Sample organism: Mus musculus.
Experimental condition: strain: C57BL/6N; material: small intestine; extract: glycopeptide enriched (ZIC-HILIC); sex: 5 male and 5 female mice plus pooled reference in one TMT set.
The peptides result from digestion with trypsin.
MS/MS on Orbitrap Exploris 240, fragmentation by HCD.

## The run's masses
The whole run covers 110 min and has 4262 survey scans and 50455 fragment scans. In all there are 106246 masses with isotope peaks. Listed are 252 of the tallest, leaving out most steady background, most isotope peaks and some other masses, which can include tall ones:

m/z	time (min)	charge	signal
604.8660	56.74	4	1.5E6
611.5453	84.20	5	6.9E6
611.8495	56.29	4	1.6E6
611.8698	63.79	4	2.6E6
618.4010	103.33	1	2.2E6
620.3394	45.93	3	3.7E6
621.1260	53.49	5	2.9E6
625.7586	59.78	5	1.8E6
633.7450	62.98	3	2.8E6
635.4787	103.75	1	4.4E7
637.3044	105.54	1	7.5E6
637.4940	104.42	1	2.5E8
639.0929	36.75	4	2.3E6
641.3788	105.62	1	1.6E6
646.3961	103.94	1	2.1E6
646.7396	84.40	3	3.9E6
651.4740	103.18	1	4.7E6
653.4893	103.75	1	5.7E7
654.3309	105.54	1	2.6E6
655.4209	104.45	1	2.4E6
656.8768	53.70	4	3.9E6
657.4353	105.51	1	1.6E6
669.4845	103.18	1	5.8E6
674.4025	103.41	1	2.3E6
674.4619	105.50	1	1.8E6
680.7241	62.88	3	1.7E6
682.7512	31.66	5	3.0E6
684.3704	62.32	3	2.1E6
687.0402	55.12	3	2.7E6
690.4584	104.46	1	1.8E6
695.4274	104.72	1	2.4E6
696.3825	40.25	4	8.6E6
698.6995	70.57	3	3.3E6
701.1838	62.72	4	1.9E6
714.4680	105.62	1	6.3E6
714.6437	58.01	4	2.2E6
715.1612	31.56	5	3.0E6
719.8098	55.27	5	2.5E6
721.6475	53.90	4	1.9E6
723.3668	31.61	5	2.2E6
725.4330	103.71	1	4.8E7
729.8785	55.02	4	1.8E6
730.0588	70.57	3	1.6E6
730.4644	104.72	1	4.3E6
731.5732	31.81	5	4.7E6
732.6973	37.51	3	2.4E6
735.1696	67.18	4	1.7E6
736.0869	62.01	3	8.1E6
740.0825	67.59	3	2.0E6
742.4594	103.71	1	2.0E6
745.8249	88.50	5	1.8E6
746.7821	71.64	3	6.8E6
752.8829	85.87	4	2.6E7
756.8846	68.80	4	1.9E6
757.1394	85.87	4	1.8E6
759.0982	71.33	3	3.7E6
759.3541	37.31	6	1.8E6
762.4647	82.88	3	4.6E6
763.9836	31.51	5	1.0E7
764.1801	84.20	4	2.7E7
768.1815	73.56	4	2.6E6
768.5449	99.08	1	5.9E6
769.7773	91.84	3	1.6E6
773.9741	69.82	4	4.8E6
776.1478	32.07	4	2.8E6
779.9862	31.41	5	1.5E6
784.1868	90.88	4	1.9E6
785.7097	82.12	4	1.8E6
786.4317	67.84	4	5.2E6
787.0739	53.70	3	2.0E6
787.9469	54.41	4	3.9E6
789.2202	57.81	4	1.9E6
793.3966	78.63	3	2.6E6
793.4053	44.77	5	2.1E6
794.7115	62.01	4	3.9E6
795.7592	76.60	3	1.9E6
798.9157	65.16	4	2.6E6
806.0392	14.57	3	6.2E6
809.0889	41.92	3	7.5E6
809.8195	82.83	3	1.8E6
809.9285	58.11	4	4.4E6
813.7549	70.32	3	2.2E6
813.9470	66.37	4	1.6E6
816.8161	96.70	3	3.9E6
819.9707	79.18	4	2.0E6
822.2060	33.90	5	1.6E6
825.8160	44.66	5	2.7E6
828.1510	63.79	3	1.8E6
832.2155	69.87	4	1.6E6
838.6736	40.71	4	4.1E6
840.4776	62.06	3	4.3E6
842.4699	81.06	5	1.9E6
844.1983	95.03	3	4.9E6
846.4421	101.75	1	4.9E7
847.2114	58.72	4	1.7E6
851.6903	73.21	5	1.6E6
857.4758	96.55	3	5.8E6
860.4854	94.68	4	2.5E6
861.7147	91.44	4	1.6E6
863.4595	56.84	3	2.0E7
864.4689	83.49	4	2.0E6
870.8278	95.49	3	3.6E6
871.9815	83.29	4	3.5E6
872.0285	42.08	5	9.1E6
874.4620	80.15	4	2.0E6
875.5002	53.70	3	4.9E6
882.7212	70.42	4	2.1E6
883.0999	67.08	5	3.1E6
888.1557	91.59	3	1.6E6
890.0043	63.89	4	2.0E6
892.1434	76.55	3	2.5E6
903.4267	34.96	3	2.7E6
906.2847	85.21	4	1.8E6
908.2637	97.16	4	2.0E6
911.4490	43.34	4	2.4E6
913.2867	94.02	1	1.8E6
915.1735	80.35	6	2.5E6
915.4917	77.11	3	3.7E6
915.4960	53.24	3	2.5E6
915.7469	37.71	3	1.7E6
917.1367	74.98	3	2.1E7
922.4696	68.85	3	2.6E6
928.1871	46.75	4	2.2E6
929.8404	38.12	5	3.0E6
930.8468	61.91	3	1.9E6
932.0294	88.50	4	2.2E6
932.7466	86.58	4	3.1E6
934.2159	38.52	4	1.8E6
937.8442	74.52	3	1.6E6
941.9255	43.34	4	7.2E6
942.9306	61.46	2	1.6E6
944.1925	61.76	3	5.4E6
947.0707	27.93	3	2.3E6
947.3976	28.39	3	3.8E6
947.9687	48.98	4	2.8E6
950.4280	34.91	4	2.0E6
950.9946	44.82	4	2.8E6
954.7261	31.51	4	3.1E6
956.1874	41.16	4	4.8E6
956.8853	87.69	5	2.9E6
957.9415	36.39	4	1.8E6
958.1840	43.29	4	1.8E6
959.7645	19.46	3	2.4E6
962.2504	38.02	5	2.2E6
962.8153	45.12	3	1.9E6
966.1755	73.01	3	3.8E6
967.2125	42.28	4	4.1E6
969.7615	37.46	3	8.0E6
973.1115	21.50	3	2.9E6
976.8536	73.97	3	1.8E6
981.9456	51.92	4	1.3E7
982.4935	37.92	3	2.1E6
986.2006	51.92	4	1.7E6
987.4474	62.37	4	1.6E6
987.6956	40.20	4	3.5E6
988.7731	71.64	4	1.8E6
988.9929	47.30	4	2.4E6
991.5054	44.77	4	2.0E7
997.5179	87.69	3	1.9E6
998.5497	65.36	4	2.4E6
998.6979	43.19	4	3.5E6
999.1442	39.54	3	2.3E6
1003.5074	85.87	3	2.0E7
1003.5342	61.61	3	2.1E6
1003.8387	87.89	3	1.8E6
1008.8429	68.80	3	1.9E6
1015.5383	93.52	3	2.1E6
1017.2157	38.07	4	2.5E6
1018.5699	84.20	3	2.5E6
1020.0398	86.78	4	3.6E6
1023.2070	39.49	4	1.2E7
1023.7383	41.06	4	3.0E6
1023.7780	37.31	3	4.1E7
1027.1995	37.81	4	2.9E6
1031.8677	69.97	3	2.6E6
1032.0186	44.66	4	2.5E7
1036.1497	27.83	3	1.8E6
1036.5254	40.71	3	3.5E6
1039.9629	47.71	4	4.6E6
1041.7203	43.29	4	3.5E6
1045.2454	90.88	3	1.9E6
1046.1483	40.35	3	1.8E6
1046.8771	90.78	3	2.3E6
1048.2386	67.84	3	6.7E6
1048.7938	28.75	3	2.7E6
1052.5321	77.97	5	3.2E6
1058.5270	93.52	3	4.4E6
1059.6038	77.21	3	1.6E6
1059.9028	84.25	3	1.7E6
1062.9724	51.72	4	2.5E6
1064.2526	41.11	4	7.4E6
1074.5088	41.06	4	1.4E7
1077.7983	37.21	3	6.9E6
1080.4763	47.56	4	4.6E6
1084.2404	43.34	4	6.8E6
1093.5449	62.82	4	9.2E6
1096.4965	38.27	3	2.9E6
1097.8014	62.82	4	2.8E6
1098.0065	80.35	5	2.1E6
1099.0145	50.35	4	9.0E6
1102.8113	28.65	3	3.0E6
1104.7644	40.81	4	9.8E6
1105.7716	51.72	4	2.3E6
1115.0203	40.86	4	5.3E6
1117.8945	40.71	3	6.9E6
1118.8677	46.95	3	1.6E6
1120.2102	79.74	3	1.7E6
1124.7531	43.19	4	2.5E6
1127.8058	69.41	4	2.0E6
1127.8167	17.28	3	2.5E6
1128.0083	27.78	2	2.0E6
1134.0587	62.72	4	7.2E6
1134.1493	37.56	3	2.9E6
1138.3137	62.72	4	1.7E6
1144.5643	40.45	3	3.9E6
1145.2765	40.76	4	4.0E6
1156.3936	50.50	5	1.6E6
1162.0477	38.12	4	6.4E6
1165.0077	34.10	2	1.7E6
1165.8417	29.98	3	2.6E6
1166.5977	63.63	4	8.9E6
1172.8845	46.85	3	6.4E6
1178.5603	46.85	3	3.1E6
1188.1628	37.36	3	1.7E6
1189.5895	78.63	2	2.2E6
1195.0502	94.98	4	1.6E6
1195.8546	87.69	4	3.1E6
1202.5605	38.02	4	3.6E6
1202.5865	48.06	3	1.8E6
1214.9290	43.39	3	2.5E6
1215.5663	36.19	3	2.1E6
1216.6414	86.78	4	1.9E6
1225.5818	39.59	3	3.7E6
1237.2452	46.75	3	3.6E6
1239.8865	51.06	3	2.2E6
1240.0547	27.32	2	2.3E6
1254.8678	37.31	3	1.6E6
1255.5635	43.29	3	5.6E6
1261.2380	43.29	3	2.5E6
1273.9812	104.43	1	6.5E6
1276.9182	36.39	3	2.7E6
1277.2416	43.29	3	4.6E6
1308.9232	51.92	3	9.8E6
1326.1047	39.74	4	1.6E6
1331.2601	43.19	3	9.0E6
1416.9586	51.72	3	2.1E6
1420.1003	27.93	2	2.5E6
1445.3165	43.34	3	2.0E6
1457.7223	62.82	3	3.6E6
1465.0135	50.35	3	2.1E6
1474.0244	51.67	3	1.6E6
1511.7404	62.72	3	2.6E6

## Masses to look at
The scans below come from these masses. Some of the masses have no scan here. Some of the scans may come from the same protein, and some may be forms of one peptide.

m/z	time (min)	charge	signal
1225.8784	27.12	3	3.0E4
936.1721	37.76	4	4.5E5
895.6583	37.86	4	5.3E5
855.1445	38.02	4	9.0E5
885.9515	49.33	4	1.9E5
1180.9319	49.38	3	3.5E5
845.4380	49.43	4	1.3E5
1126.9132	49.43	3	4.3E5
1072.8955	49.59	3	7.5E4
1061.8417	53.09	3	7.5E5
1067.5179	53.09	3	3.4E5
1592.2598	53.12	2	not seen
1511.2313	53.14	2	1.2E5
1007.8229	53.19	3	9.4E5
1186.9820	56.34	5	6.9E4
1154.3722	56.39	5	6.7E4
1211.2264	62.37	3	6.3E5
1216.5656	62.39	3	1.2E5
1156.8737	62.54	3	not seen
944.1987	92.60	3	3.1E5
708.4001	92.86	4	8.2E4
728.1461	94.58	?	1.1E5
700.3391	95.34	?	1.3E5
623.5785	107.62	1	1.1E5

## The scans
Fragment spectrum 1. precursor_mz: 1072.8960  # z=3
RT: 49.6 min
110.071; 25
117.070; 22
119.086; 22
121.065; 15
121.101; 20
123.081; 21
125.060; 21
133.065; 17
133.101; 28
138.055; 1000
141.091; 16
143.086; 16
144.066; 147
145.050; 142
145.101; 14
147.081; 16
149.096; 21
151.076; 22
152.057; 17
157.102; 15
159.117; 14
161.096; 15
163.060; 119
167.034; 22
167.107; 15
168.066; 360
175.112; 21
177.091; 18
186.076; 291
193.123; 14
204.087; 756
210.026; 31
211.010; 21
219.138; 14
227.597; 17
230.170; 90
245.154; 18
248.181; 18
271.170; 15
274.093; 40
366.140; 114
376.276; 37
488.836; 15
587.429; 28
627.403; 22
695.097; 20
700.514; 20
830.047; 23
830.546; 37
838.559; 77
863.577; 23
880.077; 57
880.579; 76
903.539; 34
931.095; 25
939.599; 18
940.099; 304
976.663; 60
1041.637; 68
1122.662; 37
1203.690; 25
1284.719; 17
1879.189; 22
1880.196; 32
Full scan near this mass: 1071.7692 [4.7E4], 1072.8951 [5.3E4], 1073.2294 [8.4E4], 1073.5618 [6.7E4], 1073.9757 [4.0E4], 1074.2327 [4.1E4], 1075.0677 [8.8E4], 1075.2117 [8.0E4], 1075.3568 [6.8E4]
Annotation:
| m/z | ion |
|---|---|
| 138.06 | oxonium HexNAc fragment |
| 144.07 | oxonium HexNAc fragment |
| 168.07 | oxonium HexNAc-2H2O |
| 186.08 | oxonium HexNAc-H2O |
| 204.09 | oxonium HexNAc |
| 230.17 | whole tag |
| 366.14 | oxonium HexHexNAc |
| 376.28 | y1 |
| 488.84 | b4++ |
| 587.43 | b1 |
| 700.51 | b2 |
| 838.56 | Y0++ |
| 863.58 | b3 |
| 940.10 | Y1++ |
| 976.66 | b4 |
| 1041.64 | Y2++ |
| 1122.66 | Y3++ |
| 1203.69 | Y4++ |
| 1284.72 | Y5++ |
| 1879.19 | Y1 |
| 1880.20 | Y1 isotope |
Ranking:
1) (+229.16)-K(+229.16)IYIPLNK(+229.16) carrying about 1541 Da of N-glycan of unsettled composition [probable]

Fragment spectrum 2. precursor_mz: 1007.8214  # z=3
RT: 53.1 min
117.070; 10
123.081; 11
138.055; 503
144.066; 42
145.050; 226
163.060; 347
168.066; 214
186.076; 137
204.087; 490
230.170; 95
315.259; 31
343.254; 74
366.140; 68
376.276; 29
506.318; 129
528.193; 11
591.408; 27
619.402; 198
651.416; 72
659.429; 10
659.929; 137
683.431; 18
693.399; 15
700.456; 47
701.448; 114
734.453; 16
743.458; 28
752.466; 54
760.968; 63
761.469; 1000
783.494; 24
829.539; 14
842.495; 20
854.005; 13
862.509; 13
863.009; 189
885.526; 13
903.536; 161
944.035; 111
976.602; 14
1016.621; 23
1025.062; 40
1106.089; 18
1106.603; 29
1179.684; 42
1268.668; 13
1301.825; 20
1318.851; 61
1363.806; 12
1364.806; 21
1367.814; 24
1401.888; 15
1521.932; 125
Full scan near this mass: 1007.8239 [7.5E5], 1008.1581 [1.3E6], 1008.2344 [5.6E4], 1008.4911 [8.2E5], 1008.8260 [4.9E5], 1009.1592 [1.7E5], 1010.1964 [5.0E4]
Annotation:
| m/z | ion |
|---|---|
| 138.06 | oxonium HexNAc fragment |
| 144.07 | oxonium HexNAc fragment |
| 168.07 | oxonium HexNAc-2H2O |
| 186.08 | oxonium HexNAc-H2O |
| 204.09 | oxonium HexNAc |
| 230.17 | whole tag |
| 315.26 | a1 |
| 343.25 | b1 |
| 366.14 | oxonium HexHexNAc |
| 376.28 | y1 |
| 506.32 | b2 |
| 528.19 | oxonium Hex2HexNAc |
| 591.41 | a3 |
| 619.40 | b3 |
| 659.93 | Y0++ |
| 683.43 | y4-NH3 |
| 700.46 | y4 |
| 761.47 | Y1++ |
| 829.54 | b5 |
| 863.01 | Y2++ |
| 944.04 | Y3++ |
| 976.60 | y6 |
| 1025.06 | Y4++ |
| 1106.09 | Y5++ |
| 1318.85 | Y0 |
| 1521.93 | Y1 |
Ranking:
1) (+229.16)-IYIPLN(+1702.58)K(+229.16) [probable]

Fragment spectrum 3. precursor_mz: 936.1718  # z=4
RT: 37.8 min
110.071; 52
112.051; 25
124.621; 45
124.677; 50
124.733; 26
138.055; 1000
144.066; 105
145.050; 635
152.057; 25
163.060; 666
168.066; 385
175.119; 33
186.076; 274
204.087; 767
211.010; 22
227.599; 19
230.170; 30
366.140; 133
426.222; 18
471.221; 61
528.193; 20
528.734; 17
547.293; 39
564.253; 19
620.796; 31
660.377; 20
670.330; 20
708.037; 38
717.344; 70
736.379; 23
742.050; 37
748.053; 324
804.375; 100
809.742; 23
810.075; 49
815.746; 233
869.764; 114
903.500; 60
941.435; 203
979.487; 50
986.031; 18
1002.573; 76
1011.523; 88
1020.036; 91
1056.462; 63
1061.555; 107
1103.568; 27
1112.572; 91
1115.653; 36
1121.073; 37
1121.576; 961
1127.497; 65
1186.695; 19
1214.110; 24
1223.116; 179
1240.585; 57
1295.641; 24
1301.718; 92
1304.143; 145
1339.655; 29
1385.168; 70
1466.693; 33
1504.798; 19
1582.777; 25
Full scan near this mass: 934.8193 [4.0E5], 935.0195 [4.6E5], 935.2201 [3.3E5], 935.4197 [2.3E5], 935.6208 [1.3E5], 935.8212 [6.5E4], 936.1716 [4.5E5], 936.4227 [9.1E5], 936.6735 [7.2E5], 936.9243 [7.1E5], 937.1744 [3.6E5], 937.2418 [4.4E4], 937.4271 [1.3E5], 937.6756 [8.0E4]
Annotation:
| m/z | ion |
|---|---|
| 110.07 | Imm-H |
| 138.06 | oxonium HexNAc fragment |
| 144.07 | oxonium HexNAc fragment |
| 168.07 | oxonium HexNAc-2H2O |
| 175.12 | y1 |
| 186.08 | oxonium HexNAc-H2O |
| 204.09 | oxonium HexNAc |
| 230.17 | whole tag |
| 366.14 | oxonium HexHexNAc |
| 426.22 | y3 |
| 471.22 | y8++ |
| 528.19 | oxonium Hex2HexNAc |
| 528.73 | y9++ |
| 564.25 | y10++ |
| 620.80 | y11++ |
| 670.33 | y12++ |
| 717.34 | y6 |
| 748.05 | Y1+++ |
| 804.38 | y7 |
| 815.75 | Y2+++ |
| 869.76 | Y3+++ |
| 941.44 | y8 |
| 1020.04 | Y0++ |
| 1056.46 | y9 |
| 1121.58 | Y1++ |
| 1127.50 | y10 |
| 1223.12 | Y2++ |
| 1240.59 | y11 |
| 1304.14 | Y3++ |
| 1339.66 | y12 |
| 1385.17 | Y4++ |
| 1582.78 | y15 |
Ranking:
1) (+229.16)-N(+1702.58)ISGVVLADHSGSFHNR [probable]

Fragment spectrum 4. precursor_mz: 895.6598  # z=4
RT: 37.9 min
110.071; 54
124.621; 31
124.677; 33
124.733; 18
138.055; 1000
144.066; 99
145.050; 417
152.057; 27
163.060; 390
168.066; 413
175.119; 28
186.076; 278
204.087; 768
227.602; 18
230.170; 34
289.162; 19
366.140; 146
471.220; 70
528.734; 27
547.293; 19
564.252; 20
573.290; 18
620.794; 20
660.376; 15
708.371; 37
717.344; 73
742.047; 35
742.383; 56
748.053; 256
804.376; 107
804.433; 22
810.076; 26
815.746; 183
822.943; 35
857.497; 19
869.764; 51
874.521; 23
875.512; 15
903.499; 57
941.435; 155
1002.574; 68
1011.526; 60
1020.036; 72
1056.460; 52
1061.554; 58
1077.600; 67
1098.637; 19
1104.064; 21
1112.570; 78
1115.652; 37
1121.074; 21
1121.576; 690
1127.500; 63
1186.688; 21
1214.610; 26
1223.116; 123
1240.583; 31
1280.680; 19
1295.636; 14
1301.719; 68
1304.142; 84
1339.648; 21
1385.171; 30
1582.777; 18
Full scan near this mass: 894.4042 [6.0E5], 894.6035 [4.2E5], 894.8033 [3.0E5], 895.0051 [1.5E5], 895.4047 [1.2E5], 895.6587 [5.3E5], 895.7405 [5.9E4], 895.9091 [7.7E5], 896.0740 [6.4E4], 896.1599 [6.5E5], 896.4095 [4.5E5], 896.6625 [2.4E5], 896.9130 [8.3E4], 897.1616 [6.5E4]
Annotation:
| m/z | ion |
|---|---|
| 110.07 | Imm-H |
| 138.06 | oxonium HexNAc fragment |
| 144.07 | oxonium HexNAc fragment |
| 168.07 | oxonium HexNAc-2H2O |
| 175.12 | y1 |
| 186.08 | oxonium HexNAc-H2O |
| 204.09 | oxonium HexNAc |
| 230.17 | whole tag |
| 289.16 | y2 |
| 366.14 | oxonium HexHexNAc |
| 471.22 | y8++ |
| 528.73 | y9++ |
| 564.25 | y10++ |
| 573.29 | y4 |
| 620.79 | y11++ |
| 717.34 | y6 |
| 748.05 | Y1+++ |
| 804.38 | y7 |
| 815.75 | Y2+++ |
| 869.76 | Y3+++ |
| 941.44 | y8 |
| 1020.04 | Y0++ |
| 1056.46 | y9 |
| 1098.64 | b9 |
| 1121.58 | Y1++ |
| 1127.50 | y10 |
| 1223.12 | Y2++ |
| 1240.58 | y11 |
| 1304.14 | Y3++ |
| 1339.65 | y12 |
| 1385.17 | Y4++ |
| 1582.78 | y15 |
Ranking:
1) (+229.16)-NISGVVLADHSGSFHNR carrying about 1541 Da of N-glycan of unsettled composition [probable]

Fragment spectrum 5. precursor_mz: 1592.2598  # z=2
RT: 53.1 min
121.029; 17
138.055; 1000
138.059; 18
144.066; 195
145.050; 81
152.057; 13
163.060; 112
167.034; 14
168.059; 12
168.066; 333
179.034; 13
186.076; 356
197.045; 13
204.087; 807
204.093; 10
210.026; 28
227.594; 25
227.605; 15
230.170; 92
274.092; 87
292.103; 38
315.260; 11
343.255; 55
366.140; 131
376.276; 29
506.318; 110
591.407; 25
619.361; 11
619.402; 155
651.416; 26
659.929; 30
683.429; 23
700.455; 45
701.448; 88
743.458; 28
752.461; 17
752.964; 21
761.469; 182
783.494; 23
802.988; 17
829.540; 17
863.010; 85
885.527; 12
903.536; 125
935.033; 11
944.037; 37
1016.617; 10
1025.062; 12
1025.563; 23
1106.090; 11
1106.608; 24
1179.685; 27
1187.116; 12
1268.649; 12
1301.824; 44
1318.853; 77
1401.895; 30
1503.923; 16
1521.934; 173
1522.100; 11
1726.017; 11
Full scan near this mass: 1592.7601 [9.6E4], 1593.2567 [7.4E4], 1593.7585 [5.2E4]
Annotation:
| m/z | ion |
|---|---|
| 138.06 | oxonium HexNAc fragment |
| 144.07 | oxonium HexNAc fragment |
| 168.07 | oxonium HexNAc-2H2O |
| 186.08 | oxonium HexNAc-H2O |
| 204.09 | oxonium HexNAc |
| 230.17 | whole tag |
| 315.26 | a1 |
| 343.26 | b1 |
| 366.14 | oxonium HexHexNAc |
| 376.28 | y1 |
| 506.32 | b2 |
| 591.41 | a3 |
| 619.40 | b3 |
| 659.93 | Y0++ |
| 683.43 | y4-NH3 |
| 700.46 | y4 |
| 761.47 | Y1++ |
| 829.54 | b5 |
| 863.01 | Y2++ |
| 944.04 | Y3++ |
| 1025.06 | Y4++ |
| 1025.56 | Y4++ isotope |
| 1106.09 | Y5++ |
| 1318.85 | Y0 |
| 1521.93 | Y1 |
Ranking:
1) (+229.16)-IYIPLNK(+229.16) with an N-glycan of about 1865 Da, composition not settled [probable]

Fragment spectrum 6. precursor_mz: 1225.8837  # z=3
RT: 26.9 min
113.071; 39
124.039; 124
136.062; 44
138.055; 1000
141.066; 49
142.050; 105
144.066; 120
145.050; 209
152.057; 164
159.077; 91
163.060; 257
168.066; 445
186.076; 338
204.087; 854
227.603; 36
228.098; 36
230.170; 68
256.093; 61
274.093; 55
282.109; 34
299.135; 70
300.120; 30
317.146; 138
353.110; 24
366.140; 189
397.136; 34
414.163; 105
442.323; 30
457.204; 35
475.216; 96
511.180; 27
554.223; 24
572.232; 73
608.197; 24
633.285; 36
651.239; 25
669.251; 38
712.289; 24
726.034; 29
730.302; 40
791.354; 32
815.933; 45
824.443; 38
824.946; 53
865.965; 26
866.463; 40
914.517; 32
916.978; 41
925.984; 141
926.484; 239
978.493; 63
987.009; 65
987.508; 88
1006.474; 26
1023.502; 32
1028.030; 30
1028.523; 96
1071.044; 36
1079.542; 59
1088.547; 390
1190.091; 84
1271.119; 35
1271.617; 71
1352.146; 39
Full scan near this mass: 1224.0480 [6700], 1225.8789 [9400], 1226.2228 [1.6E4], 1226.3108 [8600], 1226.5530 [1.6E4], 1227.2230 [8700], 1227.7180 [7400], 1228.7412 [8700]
Annotation: no assignments
Ranking: no confident match

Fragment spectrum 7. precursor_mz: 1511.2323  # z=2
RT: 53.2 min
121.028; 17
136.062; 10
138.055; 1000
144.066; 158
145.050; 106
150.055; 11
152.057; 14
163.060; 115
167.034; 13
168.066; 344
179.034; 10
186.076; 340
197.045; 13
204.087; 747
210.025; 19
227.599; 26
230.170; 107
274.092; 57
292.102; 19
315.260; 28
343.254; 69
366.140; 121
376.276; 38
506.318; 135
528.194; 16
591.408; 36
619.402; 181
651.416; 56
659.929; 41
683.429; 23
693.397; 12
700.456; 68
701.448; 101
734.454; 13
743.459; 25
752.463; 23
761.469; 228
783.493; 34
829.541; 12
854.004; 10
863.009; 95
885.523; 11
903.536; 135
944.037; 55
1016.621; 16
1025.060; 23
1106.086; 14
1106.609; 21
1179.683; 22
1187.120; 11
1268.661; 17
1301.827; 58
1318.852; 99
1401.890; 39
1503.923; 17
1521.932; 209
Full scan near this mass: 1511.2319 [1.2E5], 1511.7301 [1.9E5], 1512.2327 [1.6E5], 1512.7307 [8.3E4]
Annotation:
| m/z | ion |
|---|---|
| 138.06 | oxonium HexNAc fragment |
| 144.07 | oxonium HexNAc fragment |
| 168.07 | oxonium HexNAc-2H2O |
| 186.08 | oxonium HexNAc-H2O |
| 204.09 | oxonium HexNAc |
| 230.17 | whole tag |
| 315.26 | a1 |
| 343.25 | b1 |
| 366.14 | oxonium HexHexNAc |
| 376.28 | y1 |
| 506.32 | b2 |
| 528.19 | oxonium Hex2HexNAc |
| 591.41 | a3 |
| 619.40 | b3 |
| 659.93 | Y0++ |
| 683.43 | y4-NH3 |
| 700.46 | y4 |
| 761.47 | Y1++ |
| 829.54 | b5 |
| 863.01 | Y2++ |
| 944.04 | Y3++ |
| 1025.06 | Y4++ |
| 1106.09 | Y5++ |
| 1318.85 | Y0 |
| 1521.93 | Y1 |
Ranking:
1) (+229.16)-IYIPLNK(+229.16) plus an N-glycan near 1703 Da; its composition is open [probable]

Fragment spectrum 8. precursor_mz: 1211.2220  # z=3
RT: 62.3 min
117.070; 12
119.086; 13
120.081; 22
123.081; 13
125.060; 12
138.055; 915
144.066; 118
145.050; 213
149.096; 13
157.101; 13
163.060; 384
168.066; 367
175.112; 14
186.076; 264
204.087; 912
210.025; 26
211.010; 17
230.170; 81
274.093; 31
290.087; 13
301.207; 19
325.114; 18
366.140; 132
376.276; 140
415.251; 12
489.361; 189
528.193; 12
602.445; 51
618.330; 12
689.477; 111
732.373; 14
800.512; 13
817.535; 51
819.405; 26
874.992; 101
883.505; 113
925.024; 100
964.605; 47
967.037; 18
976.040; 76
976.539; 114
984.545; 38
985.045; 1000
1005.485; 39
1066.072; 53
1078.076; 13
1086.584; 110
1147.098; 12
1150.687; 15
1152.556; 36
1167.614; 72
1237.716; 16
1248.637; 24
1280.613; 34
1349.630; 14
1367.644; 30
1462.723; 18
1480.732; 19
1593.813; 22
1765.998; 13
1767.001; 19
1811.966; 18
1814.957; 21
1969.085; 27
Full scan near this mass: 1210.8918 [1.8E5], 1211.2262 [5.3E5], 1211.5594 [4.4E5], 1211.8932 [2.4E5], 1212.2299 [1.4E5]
Annotation:
| m/z | ion |
|---|---|
| 120.08 | Imm-F |
| 138.06 | oxonium HexNAc fragment |
| 144.07 | oxonium HexNAc fragment |
| 168.07 | oxonium HexNAc-2H2O |
| 186.08 | oxonium HexNAc-H2O |
| 204.09 | oxonium HexNAc |
| 230.17 | whole tag |
| 301.21 | b1 |
| 366.14 | oxonium HexHexNAc |
| 376.28 | y1 |
| 415.25 | b2 |
| 489.36 | y2 |
| 528.19 | oxonium Hex2HexNAc |
| 602.45 | y3 |
| 689.48 | y4 |
| 800.51 | y5-NH3 |
| 817.54 | y5 |
| 883.51 | Y0++ |
| 964.61 | y6 |
| 985.05 | Y1++ |
| 1086.58 | Y2++ |
| 1150.69 | y7 |
| 1167.61 | Y3++ |
| 1237.72 | y8 |
| 1248.64 | Y4++ |
| 1766.00 | Y0 |
| 1767.00 | Y0 isotope |
| 1969.09 | Y1 |
Ranking:
1) (+229.16)-AN(+1864.63)NSWFQSILK(+229.16) at M+1 [probable]

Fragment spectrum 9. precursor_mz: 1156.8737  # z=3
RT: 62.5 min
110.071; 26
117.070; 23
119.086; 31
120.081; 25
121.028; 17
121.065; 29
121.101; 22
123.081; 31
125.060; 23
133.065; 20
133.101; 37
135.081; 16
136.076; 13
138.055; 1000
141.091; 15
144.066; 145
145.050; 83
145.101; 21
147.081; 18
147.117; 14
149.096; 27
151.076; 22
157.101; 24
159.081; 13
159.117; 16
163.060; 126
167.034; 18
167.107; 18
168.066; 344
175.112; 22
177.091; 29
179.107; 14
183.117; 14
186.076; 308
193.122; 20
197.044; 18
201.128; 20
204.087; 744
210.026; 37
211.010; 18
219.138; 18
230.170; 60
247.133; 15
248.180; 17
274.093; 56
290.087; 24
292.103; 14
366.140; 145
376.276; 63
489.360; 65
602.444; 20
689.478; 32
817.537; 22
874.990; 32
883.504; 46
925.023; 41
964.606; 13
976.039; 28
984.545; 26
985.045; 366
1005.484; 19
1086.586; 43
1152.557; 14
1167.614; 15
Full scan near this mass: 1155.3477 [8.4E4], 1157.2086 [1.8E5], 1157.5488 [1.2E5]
Annotation:
| m/z | ion |
|---|---|
| 120.08 | Imm-F |
| 138.06 | oxonium HexNAc fragment |
| 144.07 | oxonium HexNAc fragment |
| 168.07 | oxonium HexNAc-2H2O |
| 186.08 | oxonium HexNAc-H2O |
| 204.09 | oxonium HexNAc |
| 230.17 | whole tag |
| 366.14 | oxonium HexHexNAc |
| 376.28 | y1 |
| 489.36 | y2 |
| 602.44 | y3 |
| 689.48 | y4 |
| 817.54 | y5 |
| 883.50 | Y0++ |
| 964.61 | y6 |
| 985.05 | Y1++ |
| 1086.59 | Y2++ |
| 1167.61 | Y3++ |
Ranking:
1) (+229.16)-ANNSWFQSILK(+229.16) carrying about 1703 Da of N-glycan of unsettled composition [probable]

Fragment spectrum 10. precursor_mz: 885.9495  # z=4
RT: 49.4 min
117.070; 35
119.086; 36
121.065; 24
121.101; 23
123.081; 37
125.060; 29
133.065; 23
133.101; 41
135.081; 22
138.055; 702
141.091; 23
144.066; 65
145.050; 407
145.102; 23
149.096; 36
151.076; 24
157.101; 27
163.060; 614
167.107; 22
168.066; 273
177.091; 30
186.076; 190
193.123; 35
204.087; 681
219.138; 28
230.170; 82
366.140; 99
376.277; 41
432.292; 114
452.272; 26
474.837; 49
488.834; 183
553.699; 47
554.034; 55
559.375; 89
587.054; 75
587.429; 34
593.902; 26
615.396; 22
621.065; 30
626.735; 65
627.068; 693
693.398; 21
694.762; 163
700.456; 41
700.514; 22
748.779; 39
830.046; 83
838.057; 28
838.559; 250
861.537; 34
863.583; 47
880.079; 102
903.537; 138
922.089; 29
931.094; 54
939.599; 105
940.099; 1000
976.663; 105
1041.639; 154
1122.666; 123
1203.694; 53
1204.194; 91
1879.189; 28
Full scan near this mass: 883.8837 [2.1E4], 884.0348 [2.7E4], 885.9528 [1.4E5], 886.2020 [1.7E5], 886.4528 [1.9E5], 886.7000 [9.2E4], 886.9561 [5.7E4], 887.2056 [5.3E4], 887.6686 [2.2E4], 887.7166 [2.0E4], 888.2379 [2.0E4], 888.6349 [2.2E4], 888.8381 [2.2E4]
Annotation:
| m/z | ion |
|---|---|
| 138.06 | oxonium HexNAc fragment |
| 144.07 | oxonium HexNAc fragment |
| 168.07 | oxonium HexNAc-2H2O |
| 186.08 | oxonium HexNAc-H2O |
| 204.09 | oxonium HexNAc |
| 230.17 | whole tag |
| 366.14 | oxonium HexHexNAc |
| 376.28 | y1 |
| 432.29 | b3++ |
| 488.83 | b4++ |
| 559.38 | Y0+++ |
| 587.43 | b1 |
| 593.90 | b6++ |
| 627.07 | Y1+++ |
| 694.76 | Y2+++ |
| 700.46 | y4 |
| 700.51 | b2 |
| 748.78 | Y3+++ |
| 838.56 | Y0++ |
| 863.58 | b3 |
| 940.10 | Y1++ |
| 976.66 | b4 |
| 1041.64 | Y2++ |
| 1122.67 | Y3++ |
| 1203.69 | Y4++ |
| 1204.19 | Y4++ isotope |
| 1879.19 | Y1 |
Ranking:
1) (+229.16)-K(+229.16)IYIPLNK(+229.16) carrying about 1865 Da of N-glycan of unsettled composition [probable]

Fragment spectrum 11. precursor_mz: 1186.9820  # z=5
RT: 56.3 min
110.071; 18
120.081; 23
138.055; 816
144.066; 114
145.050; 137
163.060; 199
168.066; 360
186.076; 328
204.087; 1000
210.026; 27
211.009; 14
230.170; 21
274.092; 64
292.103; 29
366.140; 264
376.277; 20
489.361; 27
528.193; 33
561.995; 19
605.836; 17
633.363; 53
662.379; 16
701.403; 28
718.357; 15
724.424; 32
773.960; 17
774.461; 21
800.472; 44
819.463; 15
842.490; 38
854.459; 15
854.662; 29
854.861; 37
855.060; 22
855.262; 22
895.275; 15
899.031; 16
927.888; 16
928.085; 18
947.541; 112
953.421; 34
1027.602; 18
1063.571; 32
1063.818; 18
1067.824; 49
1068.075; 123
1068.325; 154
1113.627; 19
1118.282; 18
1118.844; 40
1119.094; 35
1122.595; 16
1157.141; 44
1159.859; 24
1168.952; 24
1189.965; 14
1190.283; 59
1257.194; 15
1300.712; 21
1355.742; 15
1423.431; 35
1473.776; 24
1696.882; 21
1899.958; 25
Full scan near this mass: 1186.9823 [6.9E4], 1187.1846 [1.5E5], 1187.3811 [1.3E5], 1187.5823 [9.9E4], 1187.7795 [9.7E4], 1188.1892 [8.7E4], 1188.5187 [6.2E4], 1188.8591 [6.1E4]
Annotation: no assignments
Ranking: not identified

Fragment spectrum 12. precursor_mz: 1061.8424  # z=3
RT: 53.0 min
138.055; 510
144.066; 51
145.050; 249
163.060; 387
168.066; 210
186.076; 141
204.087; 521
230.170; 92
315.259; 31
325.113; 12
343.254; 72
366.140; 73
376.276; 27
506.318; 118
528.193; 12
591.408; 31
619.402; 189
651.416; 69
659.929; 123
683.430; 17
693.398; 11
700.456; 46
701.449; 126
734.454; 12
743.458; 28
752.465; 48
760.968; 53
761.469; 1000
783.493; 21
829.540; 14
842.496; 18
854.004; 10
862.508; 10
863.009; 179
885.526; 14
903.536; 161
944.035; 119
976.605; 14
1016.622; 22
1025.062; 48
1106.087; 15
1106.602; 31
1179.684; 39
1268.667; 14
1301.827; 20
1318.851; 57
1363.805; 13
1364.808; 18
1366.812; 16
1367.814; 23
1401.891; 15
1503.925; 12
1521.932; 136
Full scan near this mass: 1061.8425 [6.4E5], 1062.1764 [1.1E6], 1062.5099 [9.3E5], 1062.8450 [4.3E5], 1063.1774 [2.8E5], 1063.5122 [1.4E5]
Annotation:
| m/z | ion |
|---|---|
| 138.06 | oxonium HexNAc fragment |
| 144.07 | oxonium HexNAc fragment |
| 168.07 | oxonium HexNAc-2H2O |
| 186.08 | oxonium HexNAc-H2O |
| 204.09 | oxonium HexNAc |
| 230.17 | whole tag |
| 315.26 | a1 |
| 343.25 | b1 |
| 366.14 | oxonium HexHexNAc |
| 376.28 | y1 |
| 506.32 | b2 |
| 528.19 | oxonium Hex2HexNAc |
| 591.41 | a3 |
| 619.40 | b3 |
| 659.93 | Y0++ |
| 683.43 | y4-NH3 |
| 700.46 | y4 |
| 761.47 | Y1++ |
| 829.54 | b5 |
| 863.01 | Y2++ |
| 944.04 | Y3++ |
| 976.61 | y6 |
| 1025.06 | Y4++ |
| 1106.09 | Y5++ |
| 1318.85 | Y0 |
| 1521.93 | Y1 |
Ranking:
1) (+229.16)-IYIPLNK(+229.16) carrying about 1865 Da of N-glycan of unsettled composition [probable]

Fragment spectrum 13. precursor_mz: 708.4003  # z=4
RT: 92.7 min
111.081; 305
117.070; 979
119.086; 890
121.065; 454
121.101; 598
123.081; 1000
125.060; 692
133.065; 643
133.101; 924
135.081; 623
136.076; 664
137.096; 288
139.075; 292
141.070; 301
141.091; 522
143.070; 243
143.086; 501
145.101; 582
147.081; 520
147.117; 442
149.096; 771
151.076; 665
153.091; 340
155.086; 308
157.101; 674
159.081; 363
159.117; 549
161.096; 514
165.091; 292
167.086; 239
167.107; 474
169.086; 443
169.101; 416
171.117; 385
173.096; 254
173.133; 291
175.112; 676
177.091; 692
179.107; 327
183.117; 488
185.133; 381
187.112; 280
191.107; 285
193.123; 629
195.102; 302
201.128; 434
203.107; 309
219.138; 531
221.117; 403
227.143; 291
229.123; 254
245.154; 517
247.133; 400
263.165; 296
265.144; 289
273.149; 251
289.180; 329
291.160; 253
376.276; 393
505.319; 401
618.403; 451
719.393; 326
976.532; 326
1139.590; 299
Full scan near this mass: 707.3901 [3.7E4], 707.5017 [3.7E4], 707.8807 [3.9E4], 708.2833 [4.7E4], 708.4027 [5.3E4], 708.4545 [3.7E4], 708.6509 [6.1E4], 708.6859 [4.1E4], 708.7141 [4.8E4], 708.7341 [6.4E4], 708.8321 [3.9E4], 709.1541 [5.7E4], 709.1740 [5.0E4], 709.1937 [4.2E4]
Annotation:
| m/z | ion |
|---|---|
| 136.08 | Imm-Y |
| 376.28 | y1 |
| 505.32 | y2 |
| 618.40 | y3 |
| 719.39 | b4 |
| 976.53 | b7 |
| 1139.59 | b8 |
Ranking:
1) (+229.16)-INFDVTGYIVGANIETYLLEK(+229.16) [probable]

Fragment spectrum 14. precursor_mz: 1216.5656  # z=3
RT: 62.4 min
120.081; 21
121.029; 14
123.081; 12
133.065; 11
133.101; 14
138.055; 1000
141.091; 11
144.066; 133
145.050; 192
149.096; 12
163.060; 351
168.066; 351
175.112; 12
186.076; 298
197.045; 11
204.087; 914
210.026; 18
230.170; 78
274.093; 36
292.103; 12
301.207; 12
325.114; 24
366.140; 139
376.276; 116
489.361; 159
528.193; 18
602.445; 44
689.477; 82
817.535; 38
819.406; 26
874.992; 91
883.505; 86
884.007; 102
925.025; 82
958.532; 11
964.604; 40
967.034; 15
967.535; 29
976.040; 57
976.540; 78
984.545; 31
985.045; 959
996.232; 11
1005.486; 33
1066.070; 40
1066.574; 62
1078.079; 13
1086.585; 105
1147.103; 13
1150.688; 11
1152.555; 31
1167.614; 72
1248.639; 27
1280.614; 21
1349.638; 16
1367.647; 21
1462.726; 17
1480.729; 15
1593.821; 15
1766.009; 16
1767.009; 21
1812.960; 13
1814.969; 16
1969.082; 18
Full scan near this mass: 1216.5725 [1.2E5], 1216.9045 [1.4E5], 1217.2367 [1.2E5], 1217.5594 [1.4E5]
Annotation:
| m/z | ion |
|---|---|
| 120.08 | Imm-F |
| 138.06 | oxonium HexNAc fragment |
| 144.07 | oxonium HexNAc fragment |
| 168.07 | oxonium HexNAc-2H2O |
| 186.08 | oxonium HexNAc-H2O |
| 204.09 | oxonium HexNAc |
| 230.17 | whole tag |
| 274.09 | oxonium NeuAc-H2O |
| 292.10 | oxonium NeuAc |
| 301.21 | b1 |
| 366.14 | oxonium HexHexNAc |
| 376.28 | y1 |
| 489.36 | y2 |
| 528.19 | oxonium Hex2HexNAc |
| 602.45 | y3 |
| 689.48 | y4 |
| 817.54 | y5 |
| 883.51 | Y0++ |
| 884.01 | Y0++ isotope |
| 964.60 | y6 |
| 985.05 | Y1++ |
| 1086.59 | Y2++ |
| 1150.69 | y7 |
| 1167.61 | Y3++ |
| 1248.64 | Y4++ |
| 1766.01 | Y0 |
| 1767.01 | Y0 isotope |
| 1969.08 | Y1 |
Ranking:
1) (+229.16)-ANNSWFQSILK(+229.16) plus an N-glycan near 1882 Da; its composition is open [probable]

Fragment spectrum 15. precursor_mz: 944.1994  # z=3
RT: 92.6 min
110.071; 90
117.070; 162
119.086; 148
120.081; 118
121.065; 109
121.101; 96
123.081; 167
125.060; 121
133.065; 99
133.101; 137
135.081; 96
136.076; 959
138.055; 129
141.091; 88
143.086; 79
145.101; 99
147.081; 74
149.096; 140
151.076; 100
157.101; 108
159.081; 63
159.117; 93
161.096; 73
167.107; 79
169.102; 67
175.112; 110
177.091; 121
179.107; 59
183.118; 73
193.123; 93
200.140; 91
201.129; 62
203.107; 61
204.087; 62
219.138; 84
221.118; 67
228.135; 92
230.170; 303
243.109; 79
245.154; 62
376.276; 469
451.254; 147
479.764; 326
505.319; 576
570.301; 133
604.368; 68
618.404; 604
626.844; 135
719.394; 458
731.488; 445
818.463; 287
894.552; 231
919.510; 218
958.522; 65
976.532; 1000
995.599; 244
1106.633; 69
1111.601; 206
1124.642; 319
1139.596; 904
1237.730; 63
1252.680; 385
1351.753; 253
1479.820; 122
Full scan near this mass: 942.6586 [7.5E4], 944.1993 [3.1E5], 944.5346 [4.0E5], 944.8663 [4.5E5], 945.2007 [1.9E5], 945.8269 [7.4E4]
Same neutral mass as scan 13, in a different charge state and at about the same time. The peaks in common include scan 13's b4, b7, b8, y1, y2 and y3.
Annotation:
| m/z | ion |
|---|---|
| 120.08 | Imm-F |
| 136.08 | Imm-Y |
| 200.14 | internal NI-CO |
| 228.14 | internal NI |
| 230.17 | whole tag |
| 243.11 | internal GAN |
| 376.28 | y1 |
| 505.32 | y2 |
| 604.37 | b3 |
| 618.40 | y3 |
| 719.39 | b4 |
| 731.49 | y4 |
| 818.46 | b5 |
| 894.55 | y5 |
| 919.51 | b6 |
| 958.52 | b7-H2O |
| 976.53 | b7 |
| 995.60 | y6 |
| 1106.63 | y7-H2O |
| 1111.60 | a8 |
| 1124.64 | y7 |
| 1139.60 | b8 |
| 1237.73 | y8 |
| 1252.68 | b9 |
| 1351.75 | b10 |
| 1479.82 | b12 |
Ranking:
1) (+229.16)-INFDVTGYIVGANIETYLLEK(+229.16) [confident]

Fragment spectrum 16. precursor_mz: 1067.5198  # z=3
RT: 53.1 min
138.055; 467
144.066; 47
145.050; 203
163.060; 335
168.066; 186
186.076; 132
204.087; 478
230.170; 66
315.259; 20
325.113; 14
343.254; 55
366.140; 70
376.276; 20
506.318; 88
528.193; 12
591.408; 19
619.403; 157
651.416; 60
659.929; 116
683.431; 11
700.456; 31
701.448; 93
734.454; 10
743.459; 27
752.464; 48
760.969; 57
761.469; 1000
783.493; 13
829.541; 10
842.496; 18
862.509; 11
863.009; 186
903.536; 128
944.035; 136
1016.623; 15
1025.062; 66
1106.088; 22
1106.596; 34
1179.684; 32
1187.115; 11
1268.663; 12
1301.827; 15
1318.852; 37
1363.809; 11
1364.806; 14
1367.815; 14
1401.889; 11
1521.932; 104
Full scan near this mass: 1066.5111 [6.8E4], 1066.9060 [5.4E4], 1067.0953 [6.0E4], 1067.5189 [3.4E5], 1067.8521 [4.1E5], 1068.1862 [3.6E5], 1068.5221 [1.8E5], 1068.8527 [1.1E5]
Annotation:
| m/z | ion |
|---|---|
| 138.06 | oxonium HexNAc fragment |
| 144.07 | oxonium HexNAc fragment |
| 168.07 | oxonium HexNAc-2H2O |
| 186.08 | oxonium HexNAc-H2O |
| 204.09 | oxonium HexNAc |
| 230.17 | whole tag |
| 315.26 | a1 |
| 343.25 | b1 |
| 366.14 | oxonium HexHexNAc |
| 376.28 | y1 |
| 506.32 | b2 |
| 528.19 | oxonium Hex2HexNAc |
| 591.41 | a3 |
| 619.40 | b3 |
| 659.93 | Y0++ |
| 683.43 | y4-NH3 |
| 700.46 | y4 |
| 761.47 | Y1++ |
| 829.54 | b5 |
| 863.01 | Y2++ |
| 944.04 | Y3++ |
| 1025.06 | Y4++ |
| 1106.09 | Y5++ |
| 1106.60 | Y5++ isotope |
| 1318.85 | Y0 |
| 1521.93 | Y1 |
Ranking:
1) (+229.16)-IYIPLNK(+229.16), glycosylated (about 1882 Da of glycan, composition uncertain) [probable]

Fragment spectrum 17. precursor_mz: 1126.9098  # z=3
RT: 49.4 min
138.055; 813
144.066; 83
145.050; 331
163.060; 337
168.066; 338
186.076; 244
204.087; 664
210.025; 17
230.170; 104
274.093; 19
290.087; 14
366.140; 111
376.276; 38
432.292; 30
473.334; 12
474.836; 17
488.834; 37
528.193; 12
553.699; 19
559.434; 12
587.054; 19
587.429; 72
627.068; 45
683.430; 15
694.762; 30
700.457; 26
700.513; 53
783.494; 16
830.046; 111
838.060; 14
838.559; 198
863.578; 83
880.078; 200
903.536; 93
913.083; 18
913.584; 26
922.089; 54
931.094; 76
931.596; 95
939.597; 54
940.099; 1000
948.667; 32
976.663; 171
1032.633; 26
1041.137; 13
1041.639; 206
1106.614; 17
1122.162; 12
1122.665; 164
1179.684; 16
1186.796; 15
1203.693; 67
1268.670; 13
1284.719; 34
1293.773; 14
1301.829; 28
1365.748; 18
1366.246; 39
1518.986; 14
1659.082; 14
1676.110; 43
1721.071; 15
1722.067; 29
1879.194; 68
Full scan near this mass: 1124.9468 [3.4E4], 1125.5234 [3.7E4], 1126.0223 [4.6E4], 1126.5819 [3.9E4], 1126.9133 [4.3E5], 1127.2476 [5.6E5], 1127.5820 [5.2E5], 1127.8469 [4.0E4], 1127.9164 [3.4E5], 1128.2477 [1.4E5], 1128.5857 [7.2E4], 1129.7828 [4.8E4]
Annotation:
| m/z | ion |
|---|---|
| 138.06 | oxonium HexNAc fragment |
| 144.07 | oxonium HexNAc fragment |
| 168.07 | oxonium HexNAc-2H2O |
| 186.08 | oxonium HexNAc-H2O |
| 204.09 | oxonium HexNAc |
| 230.17 | whole tag |
| 366.14 | oxonium HexHexNAc |
| 376.28 | y1 |
| 432.29 | b3++ |
| 488.83 | b4++ |
| 528.19 | oxonium Hex2HexNAc |
| 559.43 | a1 |
| 587.43 | b1 |
| 627.07 | Y1+++ |
| 683.43 | y4-NH3 |
| 694.76 | Y2+++ |
| 700.46 | y4 |
| 700.51 | b2 |
| 838.56 | Y0++ |
| 863.58 | b3 |
| 940.10 | Y1++ |
| 948.67 | a4 |
| 976.66 | b4 |
| 1041.64 | Y2++ |
| 1122.67 | Y3++ |
| 1186.80 | b6 |
| 1203.69 | Y4++ |
| 1284.72 | Y5++ |
| 1676.11 | Y0 |
| 1879.19 | Y1 |
Ranking:
1) (+229.16)-K(+229.16)IYIPLNK(+229.16) with an N-glycan of about 1703 Da, composition not settled [probable]

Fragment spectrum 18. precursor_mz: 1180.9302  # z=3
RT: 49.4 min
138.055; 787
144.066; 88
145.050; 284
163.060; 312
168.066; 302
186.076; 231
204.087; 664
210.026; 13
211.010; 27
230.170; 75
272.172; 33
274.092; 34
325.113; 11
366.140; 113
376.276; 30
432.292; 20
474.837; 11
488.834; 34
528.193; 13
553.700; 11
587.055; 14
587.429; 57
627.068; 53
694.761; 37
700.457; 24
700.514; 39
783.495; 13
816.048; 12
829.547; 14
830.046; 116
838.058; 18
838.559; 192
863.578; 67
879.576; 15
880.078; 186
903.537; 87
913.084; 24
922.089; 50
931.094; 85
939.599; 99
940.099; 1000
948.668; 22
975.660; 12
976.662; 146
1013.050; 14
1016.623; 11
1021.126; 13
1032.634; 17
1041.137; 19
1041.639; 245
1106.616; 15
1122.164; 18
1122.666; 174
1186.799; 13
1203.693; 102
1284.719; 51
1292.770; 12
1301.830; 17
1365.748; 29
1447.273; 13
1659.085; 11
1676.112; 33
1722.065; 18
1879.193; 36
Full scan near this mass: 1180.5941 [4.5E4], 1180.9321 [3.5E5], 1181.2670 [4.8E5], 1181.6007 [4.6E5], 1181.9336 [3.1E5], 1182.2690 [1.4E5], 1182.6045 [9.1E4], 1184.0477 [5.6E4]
Annotation:
| m/z | ion |
|---|---|
| 138.06 | oxonium HexNAc fragment |
| 144.07 | oxonium HexNAc fragment |
| 168.07 | oxonium HexNAc-2H2O |
| 186.08 | oxonium HexNAc-H2O |
| 204.09 | oxonium HexNAc |
| 230.17 | whole tag |
| 366.14 | oxonium HexHexNAc |
| 376.28 | y1 |
| 432.29 | b3++ |
| 488.83 | b4++ |
| 528.19 | oxonium Hex2HexNAc |
| 587.43 | b1 |
| 627.07 | Y1+++ |
| 694.76 | Y2+++ |
| 700.46 | y4 |
| 700.51 | b2 |
| 838.56 | Y0++ |
| 863.58 | b3 |
| 940.10 | Y1++ |
| 948.67 | a4 |
| 976.66 | b4 |
| 1041.64 | Y2++ |
| 1122.67 | Y3++ |
| 1186.80 | b6 |
| 1203.69 | Y4++ |
| 1284.72 | Y5++ |
| 1676.11 | Y0 |
| 1879.19 | Y1 |
Ranking:
1) (+229.16)-K(+229.16)IYIPLNK(+229.16) carrying about 1865 Da of N-glycan of unsettled composition [probable]

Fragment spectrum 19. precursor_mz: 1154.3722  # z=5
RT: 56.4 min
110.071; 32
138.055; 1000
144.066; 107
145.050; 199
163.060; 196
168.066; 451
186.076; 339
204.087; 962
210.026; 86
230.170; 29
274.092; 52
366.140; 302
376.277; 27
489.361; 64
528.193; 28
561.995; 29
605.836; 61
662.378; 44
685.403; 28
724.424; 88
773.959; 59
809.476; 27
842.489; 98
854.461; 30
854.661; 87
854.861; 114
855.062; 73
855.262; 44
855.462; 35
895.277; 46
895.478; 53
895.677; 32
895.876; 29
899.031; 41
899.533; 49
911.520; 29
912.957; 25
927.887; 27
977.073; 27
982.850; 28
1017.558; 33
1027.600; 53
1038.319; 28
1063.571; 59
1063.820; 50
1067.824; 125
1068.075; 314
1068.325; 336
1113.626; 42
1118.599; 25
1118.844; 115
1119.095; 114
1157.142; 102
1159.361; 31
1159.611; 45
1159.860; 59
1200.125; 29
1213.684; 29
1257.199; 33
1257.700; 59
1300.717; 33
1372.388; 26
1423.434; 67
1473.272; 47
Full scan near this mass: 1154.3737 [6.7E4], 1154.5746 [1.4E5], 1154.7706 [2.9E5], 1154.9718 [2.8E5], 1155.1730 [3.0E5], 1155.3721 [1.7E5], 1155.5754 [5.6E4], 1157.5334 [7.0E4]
Annotation:
| m/z | ion |
|---|---|
| 110.07 | Imm-H |
| 138.06 | oxonium HexNAc fragment |
| 144.07 | oxonium HexNAc fragment |
| 168.07 | oxonium HexNAc-2H2O |
| 186.08 | oxonium HexNAc-H2O |
| 204.09 | oxonium HexNAc |
| 230.17 | whole tag |
| 366.14 | oxonium HexHexNAc |
| 376.28 | y1 |
| 489.36 | y2 |
| 528.19 | oxonium Hex2HexNAc |
| 562.00 | y10+++ |
| 685.40 | y14+++ |
| 724.42 | y8++ |
| 773.96 | y9++ |
| 842.49 | y10++ |
| 854.46 | Y1^5 |
| 854.66 | Y1^5 isotope |
| 854.86 | Y1^5 2nd isotope |
| 855.06 | Y1^5 3rd isotope |
| 899.03 | y11++ |
| 899.53 | y11++ isotope |
| 977.07 | y13++ |
| 1027.60 | y14++ |
| 1067.82 | Y1++++ |
| 1068.08 | Y1++++ isotope |
| 1068.33 | Y1++++ 2nd isotope |
| 1113.63 | y16++ |
| 1118.60 | Y2++++ |
| 1118.84 | Y2++++ isotope |
| 1119.10 | Y2++++ 2nd isotope |
| 1157.14 | y17++ |
| 1213.68 | y18++ |
| 1257.20 | y19++ |
| 1257.70 | y19++ isotope |
| 1300.72 | y20++ |
| 1423.43 | Y1+++ |
| 1473.27 | y23++ |
Ranking:
1) (+229.16)-LLNATHQIGC(+57.02)QSSISGDTGVIHVVEK(+229.16)EEDLK(+229.16) plus an N-glycan near 1703 Da; its composition is open [probable]

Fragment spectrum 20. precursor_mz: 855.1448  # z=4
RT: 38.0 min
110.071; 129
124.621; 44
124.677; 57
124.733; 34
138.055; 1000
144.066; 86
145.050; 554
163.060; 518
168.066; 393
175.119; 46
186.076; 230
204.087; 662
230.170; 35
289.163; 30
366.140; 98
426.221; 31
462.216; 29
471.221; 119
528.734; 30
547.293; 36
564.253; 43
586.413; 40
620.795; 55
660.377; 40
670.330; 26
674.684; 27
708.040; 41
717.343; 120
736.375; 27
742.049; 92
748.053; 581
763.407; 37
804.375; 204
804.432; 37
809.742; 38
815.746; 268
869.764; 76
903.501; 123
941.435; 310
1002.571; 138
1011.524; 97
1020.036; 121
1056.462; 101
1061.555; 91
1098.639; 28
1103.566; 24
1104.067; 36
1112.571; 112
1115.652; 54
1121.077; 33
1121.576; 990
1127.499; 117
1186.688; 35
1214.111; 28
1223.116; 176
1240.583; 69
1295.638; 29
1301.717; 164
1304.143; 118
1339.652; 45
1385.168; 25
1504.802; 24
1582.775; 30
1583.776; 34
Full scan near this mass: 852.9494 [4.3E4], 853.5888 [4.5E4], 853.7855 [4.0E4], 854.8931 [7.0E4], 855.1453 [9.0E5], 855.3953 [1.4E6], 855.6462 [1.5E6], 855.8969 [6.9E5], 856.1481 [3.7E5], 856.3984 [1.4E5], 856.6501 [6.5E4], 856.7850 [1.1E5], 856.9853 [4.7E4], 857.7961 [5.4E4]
Annotation:
| m/z | ion |
|---|---|
| 110.07 | Imm-H |
| 138.06 | oxonium HexNAc fragment |
| 144.07 | oxonium HexNAc fragment |
| 168.07 | oxonium HexNAc-2H2O |
| 175.12 | y1 |
| 186.08 | oxonium HexNAc-H2O |
| 204.09 | oxonium HexNAc |
| 230.17 | whole tag |
| 289.16 | y2 |
| 366.14 | oxonium HexHexNAc |
| 426.22 | y3 |
| 462.22 | y8-H2O++ |
| 471.22 | y8++ |
| 528.73 | y9++ |
| 564.25 | y10++ |
| 620.80 | y11++ |
| 670.33 | y12++ |
| 717.34 | y6 |
| 748.05 | Y1+++ |
| 804.38 | y7 |
| 815.75 | Y2+++ |
| 869.76 | Y3+++ |
| 941.44 | y8 |
| 1020.04 | Y0++ |
| 1056.46 | y9 |
| 1098.64 | b9 |
| 1121.58 | Y1++ |
| 1127.50 | y10 |
| 1223.12 | Y2++ |
| 1240.58 | y11 |
| 1304.14 | Y3++ |
| 1339.65 | y12 |
| 1385.17 | Y4++ |
| 1582.78 | y15 |
| 1583.78 | y15 isotope |
Ranking:
1) (+229.16)-N(+1378.48)ISGVVLADHSGSFHNR [probable]

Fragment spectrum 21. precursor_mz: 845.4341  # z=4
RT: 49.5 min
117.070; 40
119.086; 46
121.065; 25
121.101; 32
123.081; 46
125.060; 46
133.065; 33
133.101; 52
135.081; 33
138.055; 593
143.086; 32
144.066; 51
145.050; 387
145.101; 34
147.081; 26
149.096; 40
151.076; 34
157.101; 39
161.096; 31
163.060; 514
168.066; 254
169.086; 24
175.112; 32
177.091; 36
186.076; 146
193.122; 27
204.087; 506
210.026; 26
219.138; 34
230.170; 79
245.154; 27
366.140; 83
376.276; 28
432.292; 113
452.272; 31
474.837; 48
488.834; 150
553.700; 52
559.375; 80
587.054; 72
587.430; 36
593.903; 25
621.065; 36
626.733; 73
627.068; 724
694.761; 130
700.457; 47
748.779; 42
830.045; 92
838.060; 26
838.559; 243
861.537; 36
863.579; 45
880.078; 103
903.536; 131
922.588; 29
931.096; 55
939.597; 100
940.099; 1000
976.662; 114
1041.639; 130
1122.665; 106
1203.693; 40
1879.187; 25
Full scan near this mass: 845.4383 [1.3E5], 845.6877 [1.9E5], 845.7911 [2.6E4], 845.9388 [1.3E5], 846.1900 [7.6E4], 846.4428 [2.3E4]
Annotation:
| m/z | ion |
|---|---|
| 138.06 | oxonium HexNAc fragment |
| 144.07 | oxonium HexNAc fragment |
| 168.07 | oxonium HexNAc-2H2O |
| 186.08 | oxonium HexNAc-H2O |
| 204.09 | oxonium HexNAc |
| 230.17 | whole tag |
| 366.14 | oxonium HexHexNAc |
| 376.28 | y1 |
| 432.29 | b3++ |
| 488.83 | b4++ |
| 559.38 | Y0+++ |
| 587.43 | b1 |
| 593.90 | b6++ |
| 627.07 | Y1+++ |
| 694.76 | Y2+++ |
| 700.46 | y4 |
| 748.78 | Y3+++ |
| 838.56 | Y0++ |
| 863.58 | b3 |
| 940.10 | Y1++ |
| 976.66 | b4 |
| 1041.64 | Y2++ |
| 1122.67 | Y3++ |
| 1203.69 | Y4++ |
| 1879.19 | Y1 |
Ranking:
1) (+229.16)-K(+229.16)IYIPLNK(+229.16) carrying about 1703 Da of N-glycan of unsettled composition [probable]

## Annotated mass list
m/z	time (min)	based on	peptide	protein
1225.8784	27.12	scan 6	unlabelled	-
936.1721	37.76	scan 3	(+229.16)-N(+1702.58)ISGVVLADHSGSFHNR	Ncstn
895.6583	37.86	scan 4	(+229.16)-NISGVVLADHSGSFHNR plus an N-glycan near 1541 Da; its composition is open	Ncstn
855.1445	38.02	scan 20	(+229.16)-N(+1378.48)ISGVVLADHSGSFHNR	Ncstn
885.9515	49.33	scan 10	(+229.16)-K(+229.16)IYIPLNK(+229.16) plus an N-glycan near 1865 Da; its composition is open	Ncstn
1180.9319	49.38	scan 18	(+229.16)-K(+229.16)IYIPLNK(+229.16) with an N-glycan of about 1865 Da, composition not settled	Ncstn
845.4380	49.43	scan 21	(+229.16)-K(+229.16)IYIPLNK(+229.16), glycosylated (about 1703 Da of glycan, composition uncertain)	Ncstn
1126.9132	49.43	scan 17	(+229.16)-K(+229.16)IYIPLNK(+229.16) plus an N-glycan near 1703 Da; its composition is open	Ncstn
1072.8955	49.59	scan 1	(+229.16)-K(+229.16)IYIPLNK(+229.16), glycosylated (about 1541 Da of glycan, composition uncertain)	Ncstn
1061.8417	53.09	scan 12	(+229.16)-IYIPLNK(+229.16) plus an N-glycan near 1865 Da; its composition is open	Ncstn
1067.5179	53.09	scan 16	(+229.16)-IYIPLNK(+229.16) carrying about 1882 Da of N-glycan of unsettled composition	Ncstn
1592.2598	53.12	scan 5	(+229.16)-IYIPLNK(+229.16), glycosylated (about 1865 Da of glycan, composition uncertain)	Ncstn
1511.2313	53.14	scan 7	(+229.16)-IYIPLNK(+229.16), glycosylated (about 1703 Da of glycan, composition uncertain)	Ncstn
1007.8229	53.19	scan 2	(+229.16)-IYIPLN(+1702.58)K(+229.16)	Ncstn
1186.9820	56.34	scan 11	unlabelled	-
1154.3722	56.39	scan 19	(+229.16)-LLNATHQIGC(+57.02)QSSISGDTGVIHVVEK(+229.16)EEDLK(+229.16) with an N-glycan of about 1703 Da, composition not settled	Ncstn
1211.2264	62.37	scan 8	(+229.16)-AN(+1864.63)NSWFQSILK(+229.16) at M+1	Ncstn
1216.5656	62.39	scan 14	(+229.16)-ANNSWFQSILK(+229.16) with an N-glycan of about 1882 Da, composition not settled	Ncstn
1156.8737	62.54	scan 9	(+229.16)-ANNSWFQSILK(+229.16) carrying about 1703 Da of N-glycan of unsettled composition	Ncstn
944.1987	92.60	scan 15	(+229.16)-INFDVTGYIVGANIETYLLEK(+229.16)	Myh11 (or a close relative)
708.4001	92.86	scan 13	(+229.16)-INFDVTGYIVGANIETYLLEK(+229.16)	Myh11 (or a close relative)
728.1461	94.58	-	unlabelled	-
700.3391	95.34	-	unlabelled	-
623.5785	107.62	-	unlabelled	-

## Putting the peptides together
- Scans 1, 2, 3, 4, 5, 7, 8, 9, 10, 12, 14, 16, 17, 18, 19, 20 and 21: 5 peptides of Nicastrin (Ncstn, P57716). These scans cover residues 38-45, 52-82, 434-450 and 528-538 of its 708 residues.